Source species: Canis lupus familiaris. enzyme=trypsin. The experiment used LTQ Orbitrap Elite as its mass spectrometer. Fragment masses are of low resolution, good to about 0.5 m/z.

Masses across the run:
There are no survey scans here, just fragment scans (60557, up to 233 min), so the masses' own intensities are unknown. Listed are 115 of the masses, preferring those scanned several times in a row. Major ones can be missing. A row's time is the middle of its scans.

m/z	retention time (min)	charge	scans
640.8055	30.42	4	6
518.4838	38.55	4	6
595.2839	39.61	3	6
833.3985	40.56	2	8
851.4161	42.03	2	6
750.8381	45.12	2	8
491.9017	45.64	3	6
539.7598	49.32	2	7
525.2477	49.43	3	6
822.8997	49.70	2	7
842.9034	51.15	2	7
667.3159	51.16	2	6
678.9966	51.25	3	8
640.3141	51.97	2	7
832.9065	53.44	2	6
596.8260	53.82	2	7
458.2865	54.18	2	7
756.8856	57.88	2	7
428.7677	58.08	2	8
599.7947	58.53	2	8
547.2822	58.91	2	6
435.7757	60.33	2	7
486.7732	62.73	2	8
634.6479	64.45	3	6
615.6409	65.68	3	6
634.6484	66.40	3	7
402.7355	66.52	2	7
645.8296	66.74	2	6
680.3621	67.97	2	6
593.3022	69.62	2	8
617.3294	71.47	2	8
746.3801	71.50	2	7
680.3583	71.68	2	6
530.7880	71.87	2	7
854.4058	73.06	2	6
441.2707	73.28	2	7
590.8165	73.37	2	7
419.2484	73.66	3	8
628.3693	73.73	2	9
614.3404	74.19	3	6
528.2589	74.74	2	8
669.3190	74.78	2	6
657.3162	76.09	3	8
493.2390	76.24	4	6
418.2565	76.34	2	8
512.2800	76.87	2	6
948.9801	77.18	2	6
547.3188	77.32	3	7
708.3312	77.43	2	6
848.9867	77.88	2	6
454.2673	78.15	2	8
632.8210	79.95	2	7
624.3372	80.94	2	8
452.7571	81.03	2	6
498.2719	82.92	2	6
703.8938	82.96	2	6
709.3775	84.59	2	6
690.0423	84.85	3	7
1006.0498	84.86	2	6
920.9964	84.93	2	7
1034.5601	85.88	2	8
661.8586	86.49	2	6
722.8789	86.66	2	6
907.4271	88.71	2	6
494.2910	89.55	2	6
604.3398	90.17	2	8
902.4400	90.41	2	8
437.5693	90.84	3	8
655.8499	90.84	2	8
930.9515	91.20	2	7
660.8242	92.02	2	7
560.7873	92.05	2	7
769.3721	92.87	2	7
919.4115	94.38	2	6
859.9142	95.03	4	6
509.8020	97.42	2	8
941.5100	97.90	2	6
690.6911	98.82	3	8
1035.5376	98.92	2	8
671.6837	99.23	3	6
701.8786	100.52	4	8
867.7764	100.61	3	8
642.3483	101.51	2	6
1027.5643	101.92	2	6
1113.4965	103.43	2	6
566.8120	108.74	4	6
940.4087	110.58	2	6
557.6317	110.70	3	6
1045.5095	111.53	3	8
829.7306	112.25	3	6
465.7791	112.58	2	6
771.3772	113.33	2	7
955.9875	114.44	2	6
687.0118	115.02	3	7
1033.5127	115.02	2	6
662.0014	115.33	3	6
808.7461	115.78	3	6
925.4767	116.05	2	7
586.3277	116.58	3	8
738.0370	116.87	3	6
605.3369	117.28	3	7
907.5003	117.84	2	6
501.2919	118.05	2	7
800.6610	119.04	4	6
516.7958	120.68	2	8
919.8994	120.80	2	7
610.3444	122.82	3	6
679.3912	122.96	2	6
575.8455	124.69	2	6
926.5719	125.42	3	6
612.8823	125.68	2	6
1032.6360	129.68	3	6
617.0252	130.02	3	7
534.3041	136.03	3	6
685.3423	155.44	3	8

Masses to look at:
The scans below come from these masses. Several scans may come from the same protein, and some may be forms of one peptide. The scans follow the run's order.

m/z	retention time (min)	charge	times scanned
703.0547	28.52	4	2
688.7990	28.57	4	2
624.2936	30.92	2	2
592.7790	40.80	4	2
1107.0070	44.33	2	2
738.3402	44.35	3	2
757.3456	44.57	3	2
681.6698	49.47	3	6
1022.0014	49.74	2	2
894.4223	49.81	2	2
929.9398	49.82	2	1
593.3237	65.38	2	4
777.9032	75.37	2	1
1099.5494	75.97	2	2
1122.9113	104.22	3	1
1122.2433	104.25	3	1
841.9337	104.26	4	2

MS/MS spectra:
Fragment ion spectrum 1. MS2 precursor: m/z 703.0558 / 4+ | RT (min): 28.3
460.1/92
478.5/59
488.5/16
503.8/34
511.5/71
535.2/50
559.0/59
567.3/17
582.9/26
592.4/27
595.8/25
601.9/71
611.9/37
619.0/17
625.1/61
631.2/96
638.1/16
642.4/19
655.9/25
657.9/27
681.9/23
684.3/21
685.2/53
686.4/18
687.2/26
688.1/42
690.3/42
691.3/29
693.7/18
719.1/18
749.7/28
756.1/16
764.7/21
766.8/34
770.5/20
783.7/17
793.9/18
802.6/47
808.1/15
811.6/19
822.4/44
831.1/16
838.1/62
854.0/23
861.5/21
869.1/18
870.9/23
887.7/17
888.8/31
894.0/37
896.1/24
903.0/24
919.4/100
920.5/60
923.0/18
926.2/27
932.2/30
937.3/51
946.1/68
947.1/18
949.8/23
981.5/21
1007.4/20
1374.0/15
Top candidate: no peptide assigned

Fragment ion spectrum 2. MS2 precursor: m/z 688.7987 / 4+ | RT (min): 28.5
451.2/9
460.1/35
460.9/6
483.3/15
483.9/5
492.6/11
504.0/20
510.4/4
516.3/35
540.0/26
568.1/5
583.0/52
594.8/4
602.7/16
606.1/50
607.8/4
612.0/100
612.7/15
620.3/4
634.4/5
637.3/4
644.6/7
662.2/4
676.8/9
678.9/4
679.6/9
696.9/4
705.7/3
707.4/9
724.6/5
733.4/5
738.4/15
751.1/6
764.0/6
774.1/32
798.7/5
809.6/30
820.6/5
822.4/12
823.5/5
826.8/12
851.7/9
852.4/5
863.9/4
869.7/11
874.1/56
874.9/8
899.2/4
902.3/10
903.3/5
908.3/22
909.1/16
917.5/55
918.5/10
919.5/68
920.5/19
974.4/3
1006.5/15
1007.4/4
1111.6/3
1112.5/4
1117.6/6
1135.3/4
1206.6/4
Top candidate: RGGGDEESGEHHQVAAESPDSTDEQK, 0.99
Fragment assignments: 620.3 y5+; 707.4 y6+; 822.4 y7+; 919.5 y8+; 1006.5 y9+; 504.0 y9++; 1206.6 y11+; 974.4 b10+; 1111.6 b11+; 738.4 b14++; 774.1 b15++; 516.3 b15+++; 809.6 b16++; 540.0 b16+++; 874.1 b17++; 583.0 b17+++; 917.5 b18++; 612.0 b18+++; 826.8 b24+++; 869.7 b25+++; 908.3 b18-H2O++; 823.5 y7+ M+1; 920.5 y8+ M+1; 1007.4 y9+ M+1

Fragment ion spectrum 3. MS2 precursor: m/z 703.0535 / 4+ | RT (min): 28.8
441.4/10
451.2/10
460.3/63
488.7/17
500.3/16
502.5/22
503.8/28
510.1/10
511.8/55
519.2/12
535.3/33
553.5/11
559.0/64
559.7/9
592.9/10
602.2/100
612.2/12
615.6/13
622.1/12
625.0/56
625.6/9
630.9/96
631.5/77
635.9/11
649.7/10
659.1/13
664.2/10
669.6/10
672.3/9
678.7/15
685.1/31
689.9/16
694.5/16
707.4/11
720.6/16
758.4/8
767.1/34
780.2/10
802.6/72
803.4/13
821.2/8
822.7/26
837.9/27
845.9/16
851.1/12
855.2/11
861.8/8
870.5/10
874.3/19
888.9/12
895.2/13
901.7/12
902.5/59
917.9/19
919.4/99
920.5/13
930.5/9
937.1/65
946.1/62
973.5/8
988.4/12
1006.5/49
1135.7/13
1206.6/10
Compared with scan 2, this peptide measures about 57.02 Da heavier. Recurring here: scan 2's y6+, y8+, y9+, y9++ and y11+. Shifted by that mass, divided by the ion's charge: that scan's b14++ to 767.1, b15++ to 802.6, b15+++ to 535.3, b16++ to 837.9, b16+++ to 559.0.
Top candidate: (cam)-RGGGDEESGEHHQVAAESPDSTDEQK, 0.55; alternatively RGGGD(cam)EESGEHHQVAAESPDSTDEQK, 0.05
The site of the modification is ambiguous.
Fragment assignments, assuming the first: 519.2 y4+; 707.4 y6+; 919.4 y8+; 460.3 y8++; 1006.5 y9+; 503.8 y9++; 1135.7 y10+; 1206.6 y11+; 685.1 y19+++; 500.3 b5+; 758.4 b7+; 767.1 b14++; 511.8 b14+++; 802.6 b15++; 535.3 b15+++; 837.9 b16++; 559.0 b16+++; 602.2 b17+++; 946.1 b18++; 937.1 b18-H2O++; 902.5 b9+ or b17++; 920.5 y8+ M+1

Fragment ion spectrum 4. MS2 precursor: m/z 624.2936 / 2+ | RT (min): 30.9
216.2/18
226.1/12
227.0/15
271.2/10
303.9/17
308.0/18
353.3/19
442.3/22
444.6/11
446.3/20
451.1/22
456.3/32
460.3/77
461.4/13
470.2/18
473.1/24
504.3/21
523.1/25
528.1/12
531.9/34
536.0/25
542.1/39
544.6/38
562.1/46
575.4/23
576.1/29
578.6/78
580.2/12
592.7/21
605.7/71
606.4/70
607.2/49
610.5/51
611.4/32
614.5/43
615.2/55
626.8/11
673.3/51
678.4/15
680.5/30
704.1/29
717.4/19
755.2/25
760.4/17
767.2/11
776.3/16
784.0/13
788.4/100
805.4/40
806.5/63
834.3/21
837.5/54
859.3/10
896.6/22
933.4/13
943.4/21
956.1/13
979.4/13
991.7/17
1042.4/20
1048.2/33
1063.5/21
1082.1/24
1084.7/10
Top candidate: GQEKTEDSPEK, 0.99
Fragment assignments: 460.3 y4+; 575.4 y5+; 805.4 y7+; 933.4 y8+; 531.9 y9++; 673.3 b6+; 788.4 b7+; 442.3 y4-H2O+; 760.4 a7+; 615.2 p-H2O++; 461.4 y4+ M+1

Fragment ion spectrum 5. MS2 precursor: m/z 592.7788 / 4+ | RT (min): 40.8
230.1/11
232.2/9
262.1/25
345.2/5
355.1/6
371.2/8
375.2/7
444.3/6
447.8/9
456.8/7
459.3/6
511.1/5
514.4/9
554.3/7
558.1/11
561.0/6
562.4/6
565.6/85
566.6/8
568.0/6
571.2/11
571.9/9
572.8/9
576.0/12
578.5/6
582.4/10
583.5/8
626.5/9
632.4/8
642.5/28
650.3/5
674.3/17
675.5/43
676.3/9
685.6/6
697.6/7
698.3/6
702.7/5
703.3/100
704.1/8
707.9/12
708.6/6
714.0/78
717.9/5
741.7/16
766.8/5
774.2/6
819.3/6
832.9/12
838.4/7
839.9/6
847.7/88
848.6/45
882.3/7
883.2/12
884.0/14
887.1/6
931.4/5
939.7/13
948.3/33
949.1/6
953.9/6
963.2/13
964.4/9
Top candidate: TKDVC(cam)APGGDHTRPSDLSPDDK, 0.99
Fragment assignments: 262.1 y2+; 674.3 y6+; 883.2 y17++; 963.2 y18++; 642.5 y18+++; 714.0 y20+++; 230.1 b2+; 345.2 b3+; 444.3 b4+; 698.3 b13++; 948.3 b18++; 632.4 b18+++; 703.3 b20+++; 675.5 y19+++ or b6+; 741.7 y13++ or b21+++; 847.7 y16++ or b16++

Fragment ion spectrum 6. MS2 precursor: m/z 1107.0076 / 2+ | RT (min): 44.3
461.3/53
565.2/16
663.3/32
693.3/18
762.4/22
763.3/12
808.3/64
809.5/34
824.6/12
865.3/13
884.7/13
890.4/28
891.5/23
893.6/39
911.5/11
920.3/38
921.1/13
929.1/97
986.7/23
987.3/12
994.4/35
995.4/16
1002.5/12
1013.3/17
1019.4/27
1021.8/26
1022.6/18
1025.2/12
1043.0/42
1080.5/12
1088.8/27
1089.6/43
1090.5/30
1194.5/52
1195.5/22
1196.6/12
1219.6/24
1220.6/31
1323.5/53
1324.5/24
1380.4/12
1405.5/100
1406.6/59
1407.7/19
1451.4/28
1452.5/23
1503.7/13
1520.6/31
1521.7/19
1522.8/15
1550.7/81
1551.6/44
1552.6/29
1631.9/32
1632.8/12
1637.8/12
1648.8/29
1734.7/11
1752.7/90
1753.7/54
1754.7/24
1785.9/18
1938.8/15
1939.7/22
Top candidate: GIADAHQDGEAEEGAVSDGEKK, 0.99
Fragment assignments: 461.3 y4+; 663.3 y6+; 762.4 y7+; 890.4 y9+; 1019.4 y10+; 1219.6 y12+; 1405.5 y14+; 1520.6 y15+; 1648.8 y16+; 1785.9 y17+; 893.6 y17++; 929.1 y18++; 986.7 y19++; 565.2 b6+; 693.3 b7+; 808.3 b8+; 865.3 b9+; 994.4 b10+; 1194.5 b12+; 1323.5 b13+; 1380.4 b14+; 1550.7 b16+; 1752.7 b18+; 1938.8 b20+; 1002.5 y10-NH3+; 1734.7 b18-H2O+; 763.3 y7+ M+1; 995.4 b10+ M+1; 1195.5 b12+ M+1; 1324.5 b13+ M+1; 1406.6 y14+ M+1; 1521.7 y15+ M+1; 1551.6 b16+ M+1; 1753.7 b18+ M+1

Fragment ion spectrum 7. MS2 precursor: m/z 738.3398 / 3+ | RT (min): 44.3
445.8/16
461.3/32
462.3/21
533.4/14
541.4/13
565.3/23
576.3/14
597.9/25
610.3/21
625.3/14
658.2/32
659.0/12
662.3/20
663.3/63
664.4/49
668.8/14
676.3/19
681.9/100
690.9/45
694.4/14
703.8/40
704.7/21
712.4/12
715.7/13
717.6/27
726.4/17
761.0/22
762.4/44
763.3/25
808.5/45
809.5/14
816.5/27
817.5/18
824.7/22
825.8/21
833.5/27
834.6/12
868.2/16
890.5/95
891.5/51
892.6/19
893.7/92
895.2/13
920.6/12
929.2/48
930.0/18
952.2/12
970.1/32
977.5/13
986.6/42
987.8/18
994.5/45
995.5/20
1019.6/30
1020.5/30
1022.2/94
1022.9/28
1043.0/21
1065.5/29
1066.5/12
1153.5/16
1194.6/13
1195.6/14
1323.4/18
The same neutral mass as scan 6, at another charge and at about the same time. Shared peaks include that scan's y4+, y6+, y7+, y9+, y10+, y17++, y18++ and y19++.
Top candidate: GIADAHQDGEAEEGAVSDGEKK, 0.99
Fragment assignments: 461.3 y4+; 576.3 y5+; 663.3 y6+; 762.4 y7+; 833.5 y8+; 890.5 y9+; 445.8 y9++; 1019.6 y10+; 610.3 y12++; 703.8 y14++; 761.0 y15++; 893.7 y17++; 929.2 y18++; 986.6 y19++; 658.2 y19+++; 1022.2 y20++; 565.3 b6+; 808.5 b8+; 994.5 b10+; 1065.5 b11+; 533.4 b11++; 1194.6 b12+; 597.9 b12++; 662.3 b13++; 690.9 b14++; 726.4 b15++; 970.1 b20++; 717.6 b15-H2O++; 681.9 y20+++ or b14-H2O++; 977.5 y19-H2O++ or b10-NH3+; 763.3 y7+ M+1; 809.5 b8+ M+1; 834.6 y8+ M+1; 891.5 y9+ M+1; 995.5 b10+ M+1; 1066.5 b11+ M+1

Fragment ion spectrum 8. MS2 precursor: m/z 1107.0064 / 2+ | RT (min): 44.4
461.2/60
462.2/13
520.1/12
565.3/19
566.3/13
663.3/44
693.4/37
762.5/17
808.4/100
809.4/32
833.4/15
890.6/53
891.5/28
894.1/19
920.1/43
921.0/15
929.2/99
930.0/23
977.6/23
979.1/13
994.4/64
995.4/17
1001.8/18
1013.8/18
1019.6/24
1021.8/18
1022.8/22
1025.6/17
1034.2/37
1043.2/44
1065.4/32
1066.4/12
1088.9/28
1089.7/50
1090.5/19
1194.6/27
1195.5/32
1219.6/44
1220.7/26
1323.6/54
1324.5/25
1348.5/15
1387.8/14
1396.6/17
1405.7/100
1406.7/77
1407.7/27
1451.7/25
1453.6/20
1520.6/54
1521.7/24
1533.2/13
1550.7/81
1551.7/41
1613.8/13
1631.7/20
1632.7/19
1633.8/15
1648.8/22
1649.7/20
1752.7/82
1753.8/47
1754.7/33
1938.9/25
Same neutral mass as scan 7, at another charge and at about the same time. Recurring here: that scan's b12+, y4+, y6+, y7+, y8+, y9+, y10+ and y18++.
Top candidate: GIADAHQDGEAEEGAVSDGEKK, 0.99
Fragment assignments: 461.2 y4+; 663.3 y6+; 762.5 y7+; 833.4 y8+; 890.6 y9+; 1019.6 y10+; 1219.6 y12+; 1348.5 y13+; 1405.7 y14+; 1520.6 y15+; 1648.8 y16+; 929.2 y18++; 565.3 b6+; 693.4 b7+; 808.4 b8+; 994.4 b10+; 1065.4 b11+; 1194.6 b12+; 1323.6 b13+; 1451.7 b15+; 1550.7 b16+; 1752.7 b18+; 1938.9 b20+; 1034.2 b21++; 1631.7 y16-NH3+; 977.6 y19-H2O++; 462.2 y4+ M+1; 809.4 b8+ M+1; 891.5 y9+ M+1; 995.4 b10+ M+1; 1066.4 b11+ M+1; 1220.7 y12+ M+1; 1324.5 b13+ M+1; 1406.7 y14+ M+1; 1521.7 y15+ M+1; 1551.7 b16+ M+1; 1632.7 y16-NH3+ M+1; 1649.7 y16+ M+1; 1753.8 b18+ M+1

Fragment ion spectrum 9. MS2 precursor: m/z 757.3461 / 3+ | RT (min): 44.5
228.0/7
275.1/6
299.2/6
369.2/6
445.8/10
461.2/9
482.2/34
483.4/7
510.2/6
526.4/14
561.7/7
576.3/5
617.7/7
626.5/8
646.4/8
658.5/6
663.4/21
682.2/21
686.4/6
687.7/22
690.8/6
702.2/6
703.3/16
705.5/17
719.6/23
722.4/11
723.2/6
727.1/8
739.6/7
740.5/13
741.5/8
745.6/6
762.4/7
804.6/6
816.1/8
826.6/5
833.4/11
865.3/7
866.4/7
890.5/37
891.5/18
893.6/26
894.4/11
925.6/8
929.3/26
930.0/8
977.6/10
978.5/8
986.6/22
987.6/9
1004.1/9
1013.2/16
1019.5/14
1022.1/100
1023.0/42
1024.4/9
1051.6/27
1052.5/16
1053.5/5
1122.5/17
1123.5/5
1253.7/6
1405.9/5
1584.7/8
Against scan 6, this peptide measures about 57.02 Da heavier. Recurring here: that scan's y4+, y6+, y7+, y9+, y10+, y17++, y18++ and y19++. Moved by the same mass: that scan's b8+ to 865.3, b10+ to 1051.6.
Top candidate: (cam)-GIADAHQDGEAEEGAVSDGEKK, 0.65
Fragment assignments: 461.2 y4+; 576.3 y5+; 663.4 y6+; 762.4 y7+; 833.4 y8+; 890.5 y9+; 445.8 y9++; 1019.5 y10+; 510.2 y10++; 703.3 y14++; 893.6 y17++; 929.3 y18++; 986.6 y19++; 1022.1 y20++; 228.0 b2+; 299.2 b3+; 865.3 b8+; 1051.6 b10+; 526.4 b10++; 1122.5 b11+; 561.7 b11++; 626.5 b12++; 690.8 b13++; 804.6 b16++; 646.4 y6-NH3+; 816.1 y16-H2O++; 977.6 y19-H2O++; 722.4 a7+; 719.6 b14++ or y21+++; 891.5 y9+ M+1; 1052.5 b10+ M+1; 1123.5 b11+ M+1

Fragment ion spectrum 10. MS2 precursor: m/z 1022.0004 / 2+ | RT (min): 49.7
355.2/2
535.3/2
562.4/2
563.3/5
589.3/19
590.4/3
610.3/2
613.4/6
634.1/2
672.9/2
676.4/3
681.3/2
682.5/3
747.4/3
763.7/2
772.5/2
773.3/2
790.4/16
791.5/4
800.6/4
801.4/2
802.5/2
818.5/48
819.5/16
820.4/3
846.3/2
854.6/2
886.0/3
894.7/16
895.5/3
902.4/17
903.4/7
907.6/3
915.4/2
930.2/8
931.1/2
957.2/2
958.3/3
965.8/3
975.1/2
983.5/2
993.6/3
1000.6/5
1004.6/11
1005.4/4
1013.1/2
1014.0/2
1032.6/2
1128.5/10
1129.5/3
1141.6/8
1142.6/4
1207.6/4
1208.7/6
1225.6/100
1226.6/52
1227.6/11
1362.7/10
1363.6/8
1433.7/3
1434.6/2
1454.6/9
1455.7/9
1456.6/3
Top candidate: LAAPEQAHPPEPTDSANAAR, 0.99
Fragment assignments: 589.3 y6+; 902.4 y9+; 1128.5 y11+; 1225.6 y12+; 613.4 y12++; 1362.7 y13+; 1433.7 y14+; 894.7 y17++; 610.3 b6+; 681.3 b7+; 818.5 b8+; 915.4 b9+; 1141.6 b11+; 1454.6 b14+; 1207.6 y12-H2O+; 790.4 a8+; 1013.1 p-H2O++; 590.4 y6+ M+1; 819.5 b8+ M+1; 903.4 y9+ M+1; 1129.5 y11+ M+1; 1142.6 b11+ M+1; 1226.6 y12+ M+1; 1363.6 y13+ M+1; 1434.6 y14+ M+1; 1455.7 b14+ M+1

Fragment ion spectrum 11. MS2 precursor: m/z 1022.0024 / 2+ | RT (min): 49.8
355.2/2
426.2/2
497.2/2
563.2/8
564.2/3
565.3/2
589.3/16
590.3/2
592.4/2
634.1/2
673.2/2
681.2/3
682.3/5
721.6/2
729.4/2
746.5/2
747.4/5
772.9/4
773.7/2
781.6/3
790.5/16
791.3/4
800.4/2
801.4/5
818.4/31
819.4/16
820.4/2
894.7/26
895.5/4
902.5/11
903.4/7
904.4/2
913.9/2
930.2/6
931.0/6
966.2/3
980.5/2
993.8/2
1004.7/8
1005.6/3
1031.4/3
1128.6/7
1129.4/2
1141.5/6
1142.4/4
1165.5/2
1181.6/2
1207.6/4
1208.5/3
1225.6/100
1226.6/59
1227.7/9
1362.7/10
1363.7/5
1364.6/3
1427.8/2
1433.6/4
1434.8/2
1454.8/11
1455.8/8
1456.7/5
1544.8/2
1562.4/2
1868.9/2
The same precursor as scan 10 and at about the same time. Shared peaks include scan 10's b14+, y6+, y9+, y11+, y12+, y13+, y14+ and y17++.
Top candidate: LAAPEQAHPPEPTDSANAAR, 0.99
Fragment assignments: 589.3 y6+; 902.5 y9+; 1031.4 y10+; 1128.6 y11+; 1225.6 y12+; 1362.7 y13+; 1433.6 y14+; 781.6 y15++; 894.7 y17++; 930.2 y18++; 681.2 b7+; 818.4 b8+; 1141.5 b11+; 1454.8 b14+; 1868.9 b19+; 1207.6 y12-H2O+; 800.4 b8-H2O+; 801.4 b8-NH3+; 790.5 a8+; 590.3 y6+ M+1; 819.4 b8+ M+1; 903.4 y9+ M+1; 1129.4 y11+ M+1; 1142.4 b11+ M+1; 1208.5 y12-H2O+ M+1; 1226.6 y12+ M+1; 1363.7 y13+ M+1; 1434.8 y14+ M+1; 1455.8 b14+ M+1

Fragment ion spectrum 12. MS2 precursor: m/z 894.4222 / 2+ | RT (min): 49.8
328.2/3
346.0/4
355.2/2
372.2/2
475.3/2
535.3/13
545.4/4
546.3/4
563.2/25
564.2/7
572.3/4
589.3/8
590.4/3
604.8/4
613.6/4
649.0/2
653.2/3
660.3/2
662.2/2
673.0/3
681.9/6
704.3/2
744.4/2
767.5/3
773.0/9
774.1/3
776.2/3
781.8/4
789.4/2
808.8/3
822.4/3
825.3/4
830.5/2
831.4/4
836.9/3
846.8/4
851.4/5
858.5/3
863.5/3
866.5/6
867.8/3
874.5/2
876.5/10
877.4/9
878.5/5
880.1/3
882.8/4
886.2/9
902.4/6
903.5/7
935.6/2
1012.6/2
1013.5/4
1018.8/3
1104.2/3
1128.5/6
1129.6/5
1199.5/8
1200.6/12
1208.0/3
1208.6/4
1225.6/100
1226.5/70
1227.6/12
Against scan 10, the neutral mass is about 255.16 Da lighter. Recurring here: that scan's y6+, y9+, y11+ and y12+. Moved by the same mass: that scan's b6+ to 355.2 (b3+ here), b8+ to 563.2 (b5+ here), b9+ to 660.3 (b6+ here), b14+ to 1199.5 (b11+ here).
Top candidate: PEQAHPPEPTDSANAAR, 0.99
Fragment assignments: 589.3 y6+; 704.3 y7+; 902.4 y9+; 1128.5 y11+; 1225.6 y12+; 355.2 b3+; 563.2 b5+; 660.3 b6+; 1199.5 b11+; 572.3 y6-NH3+; 1013.5 y10-H2O+; 535.3 a5+; 886.2 p-NH3++; 564.2 b5+ M+1; 590.4 y6+ M+1; 1129.6 y11+ M+1; 1226.5 y12+ M+1

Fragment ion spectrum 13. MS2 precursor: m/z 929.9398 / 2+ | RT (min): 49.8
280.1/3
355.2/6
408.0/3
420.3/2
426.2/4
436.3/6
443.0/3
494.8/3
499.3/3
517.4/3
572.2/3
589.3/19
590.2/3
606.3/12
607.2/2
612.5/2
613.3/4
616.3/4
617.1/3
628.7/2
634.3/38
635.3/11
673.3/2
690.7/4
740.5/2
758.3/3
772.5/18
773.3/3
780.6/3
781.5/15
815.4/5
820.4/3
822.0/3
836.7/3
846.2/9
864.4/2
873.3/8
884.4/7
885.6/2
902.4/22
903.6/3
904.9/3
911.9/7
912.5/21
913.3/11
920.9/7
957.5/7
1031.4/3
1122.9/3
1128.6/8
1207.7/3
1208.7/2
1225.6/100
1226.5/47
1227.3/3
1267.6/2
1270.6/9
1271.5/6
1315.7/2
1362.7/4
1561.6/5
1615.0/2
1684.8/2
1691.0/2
Against scan 12, the neutral mass is about 71.04 Da heavier. Recurring here: that scan's y6+, y9+, y11+ and y12+. Shifted by that mass: that scan's b3+ to 426.2 (b4+ here), b5+ to 634.3 (b6+ here), b11+ to 1270.6 (b12+ here).
Top candidate: APEQAHPPEPTDSANAAR, 0.99
Fragment assignments: 589.3 y6+; 902.4 y9+; 1128.6 y11+; 1225.6 y12+; 613.3 y12++; 1362.7 y13+; 781.5 y15++; 846.2 y16++; 426.2 b4+; 634.3 b6+; 957.5 b9+; 1270.6 b12+; 1684.8 b17+; 572.2 y6-NH3+; 884.4 y9-H2O+; 1207.7 y12-H2O+; 772.5 y15-H2O++; 280.1 b3-H2O+; 616.3 b6-H2O+; 606.3 a6+; 590.2 y6+ M+1; 635.3 b6+ M+1; 885.6 y9-H2O+ M+1; 903.6 y9+ M+1; 1208.7 y12-H2O+ M+1; 1226.5 y12+ M+1; 1271.5 b12+ M+1

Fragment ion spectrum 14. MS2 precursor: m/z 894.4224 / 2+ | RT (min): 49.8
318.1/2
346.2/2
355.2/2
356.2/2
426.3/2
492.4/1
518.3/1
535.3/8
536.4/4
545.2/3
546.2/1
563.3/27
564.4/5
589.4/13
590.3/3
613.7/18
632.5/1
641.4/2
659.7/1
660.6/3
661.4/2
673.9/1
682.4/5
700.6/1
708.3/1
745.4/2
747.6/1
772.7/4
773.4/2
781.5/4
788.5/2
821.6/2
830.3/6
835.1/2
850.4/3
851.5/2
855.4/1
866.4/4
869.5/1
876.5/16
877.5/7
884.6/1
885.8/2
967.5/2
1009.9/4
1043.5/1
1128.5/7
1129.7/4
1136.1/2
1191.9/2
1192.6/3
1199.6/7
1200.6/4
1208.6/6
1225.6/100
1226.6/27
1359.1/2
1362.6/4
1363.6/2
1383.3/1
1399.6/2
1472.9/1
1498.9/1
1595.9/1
Same precursor as scan 12 and at about the same time. Shared peaks include scan 12's b5+, b11+, y6+, y11+ and y12+.
Top candidate: PEQAHPPEPTDSANAAR, 0.90
Fragment assignments: 589.4 y6+; 1128.5 y11+; 1225.6 y12+; 613.7 y12++; 1362.6 y13+; 781.5 y15++; 426.3 b4+; 563.3 b5+; 1199.6 b11+; 1208.6 y12-NH3+; 545.2 b5-H2O+; 535.3 a5+; 564.4 b5+ M+1; 590.3 y6+ M+1; 1200.6 b11+ M+1; 1226.6 y12+ M+1; 1363.6 y13+ M+1

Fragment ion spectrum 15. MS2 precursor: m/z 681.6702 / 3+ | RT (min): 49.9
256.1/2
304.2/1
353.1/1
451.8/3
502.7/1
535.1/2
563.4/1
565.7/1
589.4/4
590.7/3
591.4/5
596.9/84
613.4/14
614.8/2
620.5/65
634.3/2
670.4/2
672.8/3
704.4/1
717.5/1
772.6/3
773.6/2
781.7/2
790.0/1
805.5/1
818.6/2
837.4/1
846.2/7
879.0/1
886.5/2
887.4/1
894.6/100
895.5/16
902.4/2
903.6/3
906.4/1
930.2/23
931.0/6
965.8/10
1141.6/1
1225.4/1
Same neutral mass as scan 11, at another charge and at about the same time. Recurring here: scan 11's b11+, y6+, y9+, y17++ and y18++.
Top candidate: LAAPEQAHPPEPTDSANAAR, 0.99
Fragment assignments: 589.4 y6+; 902.4 y9+; 451.8 y9++; 613.4 y12++; 846.2 y16++; 894.6 y17++; 596.9 y17+++; 930.2 y18++; 965.8 y19++; 1141.6 b11+; 672.8 y13-H2O++; 772.6 y15-H2O++

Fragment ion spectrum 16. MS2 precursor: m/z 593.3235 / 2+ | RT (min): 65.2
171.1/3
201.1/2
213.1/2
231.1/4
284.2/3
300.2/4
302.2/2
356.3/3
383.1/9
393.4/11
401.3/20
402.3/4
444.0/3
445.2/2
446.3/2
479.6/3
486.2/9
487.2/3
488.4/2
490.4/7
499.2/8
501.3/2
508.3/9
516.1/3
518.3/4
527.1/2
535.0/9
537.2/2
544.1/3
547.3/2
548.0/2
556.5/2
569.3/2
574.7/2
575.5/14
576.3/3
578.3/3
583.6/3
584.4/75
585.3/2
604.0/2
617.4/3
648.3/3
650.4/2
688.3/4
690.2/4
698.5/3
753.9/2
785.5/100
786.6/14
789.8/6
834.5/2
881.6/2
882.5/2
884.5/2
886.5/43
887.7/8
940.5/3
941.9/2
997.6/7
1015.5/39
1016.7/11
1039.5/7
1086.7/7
Top candidate: VAETPAEELVK, 0.99
Fragment assignments: 617.4 y5+; 785.5 y7+; 393.4 y7++; 886.5 y8+; 1015.5 y9+; 508.3 y9++; 1086.7 y10+; 171.1 b2+; 300.2 b3+; 401.3 b4+; 569.3 b6+; 698.5 b7+; 940.5 b9+; 1039.5 b10+; 997.6 y9-H2O+; 535.0 y10-H2O++; 383.1 b4-H2O+; 584.4 p-H2O++; 402.3 b4+ M+1; 786.6 y7+ M+1; 887.7 y8+ M+1; 1016.7 y9+ M+1

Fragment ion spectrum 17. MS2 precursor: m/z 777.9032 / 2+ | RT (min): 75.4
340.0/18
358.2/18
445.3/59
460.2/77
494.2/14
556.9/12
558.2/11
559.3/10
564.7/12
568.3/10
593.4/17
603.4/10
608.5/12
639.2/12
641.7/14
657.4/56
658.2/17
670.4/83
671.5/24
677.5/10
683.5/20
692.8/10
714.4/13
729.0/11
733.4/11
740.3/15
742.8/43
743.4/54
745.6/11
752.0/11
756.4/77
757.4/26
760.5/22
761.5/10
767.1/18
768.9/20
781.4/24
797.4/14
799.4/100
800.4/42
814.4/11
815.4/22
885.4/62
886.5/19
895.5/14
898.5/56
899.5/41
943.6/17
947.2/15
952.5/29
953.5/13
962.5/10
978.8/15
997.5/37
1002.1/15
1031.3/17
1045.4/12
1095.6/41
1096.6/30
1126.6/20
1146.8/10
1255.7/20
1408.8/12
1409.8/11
Top candidate: AEVEEVVEPLPSEK, 0.99
Fragment assignments: 460.2 y4+; 670.4 y6+; 799.4 y7+; 898.5 y8+; 997.5 y9+; 1126.6 y10+; 1255.7 y11+; 742.8 y13++; 558.2 b5+; 657.4 b6+; 756.4 b7+; 885.4 b8+; 1095.6 b10+; 1408.8 b13+; 781.4 y7-H2O+; 768.9 p-H2O++; 658.2 b6+ M+1; 671.5 y6+ M+1; 757.4 b7+ M+1; 800.4 y7+ M+1; 886.5 b8+ M+1; 899.5 y8+ M+1; 1096.6 b10+ M+1; 1409.8 b13+ M+1

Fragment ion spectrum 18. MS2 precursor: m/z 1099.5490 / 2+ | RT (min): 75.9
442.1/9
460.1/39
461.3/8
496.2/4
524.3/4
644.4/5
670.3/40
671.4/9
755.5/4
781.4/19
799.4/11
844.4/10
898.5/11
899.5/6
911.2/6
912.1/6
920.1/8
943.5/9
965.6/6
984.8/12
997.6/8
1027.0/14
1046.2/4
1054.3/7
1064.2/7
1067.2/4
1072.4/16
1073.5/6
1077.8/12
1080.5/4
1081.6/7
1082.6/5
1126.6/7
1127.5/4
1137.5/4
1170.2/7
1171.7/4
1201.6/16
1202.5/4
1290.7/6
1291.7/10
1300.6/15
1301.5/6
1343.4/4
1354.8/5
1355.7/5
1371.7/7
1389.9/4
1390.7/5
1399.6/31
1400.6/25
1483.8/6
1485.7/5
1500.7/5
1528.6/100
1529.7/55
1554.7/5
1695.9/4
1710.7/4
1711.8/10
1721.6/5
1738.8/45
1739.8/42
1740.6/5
Relative to scan 17, the neutral mass is about 643.29 Da heavier. Recurring here: scan 17's y4+, y6+, y7+, y8+, y9+ and y10+. Moved by the same mass: scan 17's b5+ to 1201.6 (b10+ here), b6+ to 1300.6 (b11+ here), b7+ to 1399.6 (b12+ here), b8+ to 1528.6 (b13+ here), b10+ to 1738.8 (b15+ here).
Top candidate: TEEQRAEVEEVVEPLPSEK, 0.99
Fragment assignments: 460.1 y4+; 670.3 y6+; 799.4 y7+; 898.5 y8+; 997.6 y9+; 1126.6 y10+; 1354.8 y12+; 1483.8 y13+; 1554.7 y14+; 920.1 y16++; 984.8 y17++; 644.4 b5+; 844.4 b7+; 943.5 b8+; 1072.4 b9+; 1201.6 b10+; 1300.6 b11+; 1399.6 b12+; 1528.6 b13+; 1738.8 b15+; 442.1 y4-H2O+; 781.4 y7-H2O+; 1054.3 b9-H2O+; 1371.7 a12+; 1500.7 a13+; 461.3 y4+ M+1; 671.4 y6+ M+1; 899.5 y8+ M+1; 1073.5 b9+ M+1; 1127.5 y10+ M+1; 1202.5 b10+ M+1; 1301.5 b11+ M+1; 1355.7 y12+ M+1; 1400.6 b12+ M+1; 1529.7 b13+ M+1; 1739.8 b15+ M+1

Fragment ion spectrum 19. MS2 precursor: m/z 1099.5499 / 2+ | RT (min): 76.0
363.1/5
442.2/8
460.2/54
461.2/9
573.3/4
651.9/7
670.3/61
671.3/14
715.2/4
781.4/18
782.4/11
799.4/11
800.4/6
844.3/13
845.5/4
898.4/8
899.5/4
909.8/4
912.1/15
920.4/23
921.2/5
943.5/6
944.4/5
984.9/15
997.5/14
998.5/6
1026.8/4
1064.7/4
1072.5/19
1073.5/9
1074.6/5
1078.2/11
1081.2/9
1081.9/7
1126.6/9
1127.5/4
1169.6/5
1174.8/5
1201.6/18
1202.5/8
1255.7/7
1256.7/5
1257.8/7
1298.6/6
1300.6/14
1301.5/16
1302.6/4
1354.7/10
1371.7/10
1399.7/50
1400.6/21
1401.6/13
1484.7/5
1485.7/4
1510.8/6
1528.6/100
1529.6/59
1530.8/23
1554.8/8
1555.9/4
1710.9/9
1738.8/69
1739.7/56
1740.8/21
Same precursor as scan 18 and at about the same time. The peaks in common include scan 18's y7+, y8+, y9+, y10+, y12+, y14+, y16++ and y17++.
Top candidate: TEEQRAEVEEVVEPLPSEK, 0.99
Fragment assignments: 363.1 y3+; 460.2 y4+; 573.3 y5+; 670.3 y6+; 799.4 y7+; 898.4 y8+; 997.5 y9+; 1126.6 y10+; 1255.7 y11+; 1354.7 y12+; 1554.8 y14+; 1710.9 y15+; 920.4 y16++; 984.9 y17++; 715.2 b6+; 844.3 b7+; 943.5 b8+; 1072.5 b9+; 1201.6 b10+; 1300.6 b11+; 1399.7 b12+; 1528.6 b13+; 1738.8 b15+; 442.2 y4-H2O+; 781.4 y7-H2O+; 461.2 y4+ M+1; 671.3 y6+ M+1; 782.4 y7-H2O+ M+1; 800.4 y7+ M+1; 845.5 b7+ M+1; 899.5 y8+ M+1; 998.5 y9+ M+1; 1073.5 b9+ M+1; 1127.5 y10+ M+1; 1202.5 b10+ M+1; 1256.7 y11+ M+1; 1400.6 b12+ M+1; 1529.6 b13+ M+1; 1555.9 y14+ M+1; 1739.7 b15+ M+1

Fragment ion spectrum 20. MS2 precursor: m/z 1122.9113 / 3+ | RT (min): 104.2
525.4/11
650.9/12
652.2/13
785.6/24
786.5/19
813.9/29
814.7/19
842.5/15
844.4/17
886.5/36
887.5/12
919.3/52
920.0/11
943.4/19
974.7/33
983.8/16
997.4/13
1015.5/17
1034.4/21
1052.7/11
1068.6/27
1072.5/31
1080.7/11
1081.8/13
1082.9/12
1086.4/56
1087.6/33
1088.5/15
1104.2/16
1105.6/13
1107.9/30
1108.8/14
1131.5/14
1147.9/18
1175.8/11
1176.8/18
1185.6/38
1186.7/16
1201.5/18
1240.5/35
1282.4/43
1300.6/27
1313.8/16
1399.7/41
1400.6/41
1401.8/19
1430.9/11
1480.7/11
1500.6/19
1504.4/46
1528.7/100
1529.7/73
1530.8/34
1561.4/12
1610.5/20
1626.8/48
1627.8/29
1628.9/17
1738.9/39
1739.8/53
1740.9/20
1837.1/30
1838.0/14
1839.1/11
Top candidate: TEEQRAEVEEVVEPLPSEKVAETPAEELVK via the M+2 peak, 0.99
Fragment assignments: 785.6 y7+; 886.5 y8+; 1015.5 y9+; 1086.4 y10+; 1185.6 y11+; 1313.8 y12+; 1626.8 y15+; 1739.8 y16+; 1837.1 y17+; 919.3 y17++; 983.8 y18++; 844.4 b7+; 943.4 b8+; 1072.5 b9+; 1201.5 b10+; 1300.6 b11+; 650.9 b11++; 1399.7 b12+; 1528.7 b13+; 1738.9 b15+; 1175.8 b21++; 1240.5 b22++; 1068.6 y10-H2O+; 887.5 y8+ M+1; 1087.6 y10+ M+1; 1186.7 y11+ M+1; 1400.6 b12+ M+1; 1627.8 y15+ M+1; 1740.9 y16+ M+1; 1838.0 y17+ M+1

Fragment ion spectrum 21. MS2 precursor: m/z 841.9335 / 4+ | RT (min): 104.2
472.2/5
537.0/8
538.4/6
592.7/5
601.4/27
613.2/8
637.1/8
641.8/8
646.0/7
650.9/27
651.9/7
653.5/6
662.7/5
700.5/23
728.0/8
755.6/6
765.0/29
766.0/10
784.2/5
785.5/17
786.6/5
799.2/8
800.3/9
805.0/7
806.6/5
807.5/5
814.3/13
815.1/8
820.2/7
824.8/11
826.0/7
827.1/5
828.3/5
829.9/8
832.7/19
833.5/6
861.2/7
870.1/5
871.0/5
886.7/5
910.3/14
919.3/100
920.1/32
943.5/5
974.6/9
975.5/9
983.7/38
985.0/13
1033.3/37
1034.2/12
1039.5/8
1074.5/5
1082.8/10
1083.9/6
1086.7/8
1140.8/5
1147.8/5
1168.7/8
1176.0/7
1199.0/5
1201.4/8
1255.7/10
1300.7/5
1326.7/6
Against scan 19, the neutral mass is about 1166.62 Da heavier. Recurring here: that scan's b8+, b10+ and b11+.
Top candidate: TEEQRAEVEEVVEPLPSEKVAETPAEELVK, 0.90
Fragment assignments: 785.5 y7+; 886.7 y8+; 1086.7 y10+; 814.3 y15++; 919.3 y17++; 983.7 y18++; 1033.3 y19++; 1082.8 y20++; 943.5 b8+; 1201.4 b10+; 601.4 b10++; 1300.7 b11+; 650.9 b11++; 700.5 b12++; 870.1 b15++; 974.6 y18-H2O++; 765.0 b13++ or y21+++; 786.6 y7+ M+1

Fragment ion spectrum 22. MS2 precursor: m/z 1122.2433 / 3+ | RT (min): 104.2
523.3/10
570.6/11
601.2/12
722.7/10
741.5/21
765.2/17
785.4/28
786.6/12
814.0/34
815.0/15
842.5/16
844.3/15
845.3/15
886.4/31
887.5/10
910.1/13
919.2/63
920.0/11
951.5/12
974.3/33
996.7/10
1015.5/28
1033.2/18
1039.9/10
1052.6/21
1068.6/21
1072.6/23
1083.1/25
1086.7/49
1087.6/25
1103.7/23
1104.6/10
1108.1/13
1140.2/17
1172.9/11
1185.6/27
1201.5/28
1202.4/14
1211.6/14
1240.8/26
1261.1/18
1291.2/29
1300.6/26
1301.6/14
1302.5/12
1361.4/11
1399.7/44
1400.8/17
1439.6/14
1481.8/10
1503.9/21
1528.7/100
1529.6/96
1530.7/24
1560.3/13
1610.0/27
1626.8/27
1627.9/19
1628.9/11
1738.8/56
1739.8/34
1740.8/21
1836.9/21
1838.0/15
Same neutral mass as scan 21, at another charge and at about the same time. Shared peaks include that scan's b10++, b11+, y7+, y8+, y10+, y15++, y17++ and y19++.
Top candidate: TEEQRAEVEEVVEPLPSEKVAETPAEELVK, 0.99
Fragment assignments: 785.4 y7+; 886.4 y8+; 1015.5 y9+; 1086.7 y10+; 1185.6 y11+; 1626.8 y15+; 814.0 y15++; 1836.9 y17+; 919.2 y17++; 1033.2 y19++; 1211.6 y22++; 1261.1 y23++; 1361.4 y25++; 844.3 b7+; 1072.6 b9+; 1201.5 b10+; 601.2 b10++; 1300.6 b11+; 1399.7 b12+; 1528.7 b13+; 1738.8 b15+; 1140.2 b20++; 1503.9 b27++; 1560.3 b28++; 1610.0 b29++; 1068.6 y10-H2O+; 1439.6 y26++ or b26++; 786.6 y7+ M+1; 887.5 y8+ M+1; 1087.6 y10+ M+1; 1202.4 b10+ M+1; 1301.6 b11+ M+1; 1400.8 b12+ M+1; 1529.6 b13+ M+1; 1627.9 y15+ M+1; 1739.8 b15+ M+1; 1838.0 y17+ M+1

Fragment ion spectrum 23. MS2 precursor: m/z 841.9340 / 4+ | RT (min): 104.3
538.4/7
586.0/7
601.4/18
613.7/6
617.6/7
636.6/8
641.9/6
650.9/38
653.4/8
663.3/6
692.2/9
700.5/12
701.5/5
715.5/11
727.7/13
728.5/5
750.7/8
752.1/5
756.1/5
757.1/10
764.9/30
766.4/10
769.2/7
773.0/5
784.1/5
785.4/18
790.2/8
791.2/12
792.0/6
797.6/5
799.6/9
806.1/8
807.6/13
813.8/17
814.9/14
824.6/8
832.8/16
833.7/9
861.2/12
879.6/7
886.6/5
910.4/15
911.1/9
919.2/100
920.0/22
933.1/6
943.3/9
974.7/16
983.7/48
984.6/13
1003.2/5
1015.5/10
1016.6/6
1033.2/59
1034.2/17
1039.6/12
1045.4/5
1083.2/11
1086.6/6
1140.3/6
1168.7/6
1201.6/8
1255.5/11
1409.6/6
The same neutral mass as scan 22, in a different charge state and at about the same time. The peaks in common include scan 22's b10++, b20++, y7+, y8+, y9+, y10+, y17++ and y19++.
Top candidate: TEEQRAEVEEVVEPLPSEKVAETPAEELVK, 0.99
Fragment assignments: 785.4 y7+; 886.6 y8+; 1015.5 y9+; 1086.6 y10+; 919.2 y17++; 983.7 y18++; 1033.2 y19++; 715.5 b6+; 943.3 b8+; 1201.6 b10+; 601.4 b10++; 650.9 b11++; 700.5 b12++; 764.9 b13++; 727.7 b19+++; 1140.3 b20++; 1168.7 y11-NH3+; 974.7 y18-H2O++; 813.8 y15++ or b14++; 1016.6 y9+ M+1

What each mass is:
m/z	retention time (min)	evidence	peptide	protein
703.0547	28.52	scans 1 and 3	(cam)-RGGGDEESGEHHQVAAESPDSTDEQK (uncertain)	A kinase-anchoring proteins AKAP-5 and AKAP-12 calmodulin (CaM)-binding domain-containing protein (A0A8C0MW20), if the peptide is right
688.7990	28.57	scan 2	RGGGDEESGEHHQVAAESPDSTDEQK	A kinase-anchoring proteins AKAP-5 and AKAP-12 calmodulin (CaM)-binding domain-containing protein (A0A8C0MW20)
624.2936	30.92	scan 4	GQEKTEDSPEK	A kinase-anchoring proteins AKAP-5 and AKAP-12 calmodulin (CaM)-binding domain-containing protein (A0A8C0MW20)
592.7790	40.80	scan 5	TKDVC(cam)APGGDHTRPSDLSPDDK	A kinase-anchoring proteins AKAP-5 and AKAP-12 calmodulin (CaM)-binding domain-containing protein (A0A8C0MW20)
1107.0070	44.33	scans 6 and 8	GIADAHQDGEAEEGAVSDGEKK	A kinase-anchoring proteins AKAP-5 and AKAP-12 calmodulin (CaM)-binding domain-containing protein (A0A8C0MW20)
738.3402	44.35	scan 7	GIADAHQDGEAEEGAVSDGEKK	A kinase-anchoring proteins AKAP-5 and AKAP-12 calmodulin (CaM)-binding domain-containing protein (A0A8C0MW20)
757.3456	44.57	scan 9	(cam)-GIADAHQDGEAEEGAVSDGEKK (uncertain)	A kinase-anchoring proteins AKAP-5 and AKAP-12 calmodulin (CaM)-binding domain-containing protein (A0A8C0MW20), if the peptide is right
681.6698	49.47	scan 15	LAAPEQAHPPEPTDSANAAR	A kinase-anchoring proteins AKAP-5 and AKAP-12 calmodulin (CaM)-binding domain-containing protein (A0A8C0MW20)
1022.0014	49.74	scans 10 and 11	LAAPEQAHPPEPTDSANAAR	A kinase-anchoring proteins AKAP-5 and AKAP-12 calmodulin (CaM)-binding domain-containing protein (A0A8C0MW20)
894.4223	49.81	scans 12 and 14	PEQAHPPEPTDSANAAR	A kinase-anchoring proteins AKAP-5 and AKAP-12 calmodulin (CaM)-binding domain-containing protein (A0A8C0MW20)
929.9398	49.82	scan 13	APEQAHPPEPTDSANAAR	A kinase-anchoring proteins AKAP-5 and AKAP-12 calmodulin (CaM)-binding domain-containing protein (A0A8C0MW20)
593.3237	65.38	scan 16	VAETPAEELVK	A kinase-anchoring proteins AKAP-5 and AKAP-12 calmodulin (CaM)-binding domain-containing protein (A0A8C0MW20)
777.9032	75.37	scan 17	AEVEEVVEPLPSEK	A kinase-anchoring proteins AKAP-5 and AKAP-12 calmodulin (CaM)-binding domain-containing protein (A0A8C0MW20)
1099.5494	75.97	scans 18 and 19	TEEQRAEVEEVVEPLPSEK	A kinase-anchoring proteins AKAP-5 and AKAP-12 calmodulin (CaM)-binding domain-containing protein (A0A8C0MW20)
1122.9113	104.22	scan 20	TEEQRAEVEEVVEPLPSEKVAETPAEELVK via the M+2 peak	A kinase-anchoring proteins AKAP-5 and AKAP-12 calmodulin (CaM)-binding domain-containing protein (A0A8C0MW20)
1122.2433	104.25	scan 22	TEEQRAEVEEVVEPLPSEKVAETPAEELVK	A kinase-anchoring proteins AKAP-5 and AKAP-12 calmodulin (CaM)-binding domain-containing protein (A0A8C0MW20)
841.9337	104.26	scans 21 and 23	TEEQRAEVEEVVEPLPSEKVAETPAEELVK	A kinase-anchoring proteins AKAP-5 and AKAP-12 calmodulin (CaM)-binding domain-containing protein (A0A8C0MW20)

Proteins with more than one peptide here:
- Scans 2, 4, 5, 6, 7, 8, 10, 11, 12, 13, 14, 15, 16, 17, 18, 19, 20, 21, 22 and 23: 11 peptides of A kinase-anchoring proteins AKAP-5 and AKAP-12 calmodulin (CaM)-binding domain-containing protein (A0A8C0MW20). These scans cover residues 327-357, 407-458, 508-533 and 553-574 of its 1760 residues. Scans 3 and 9 may belong here too.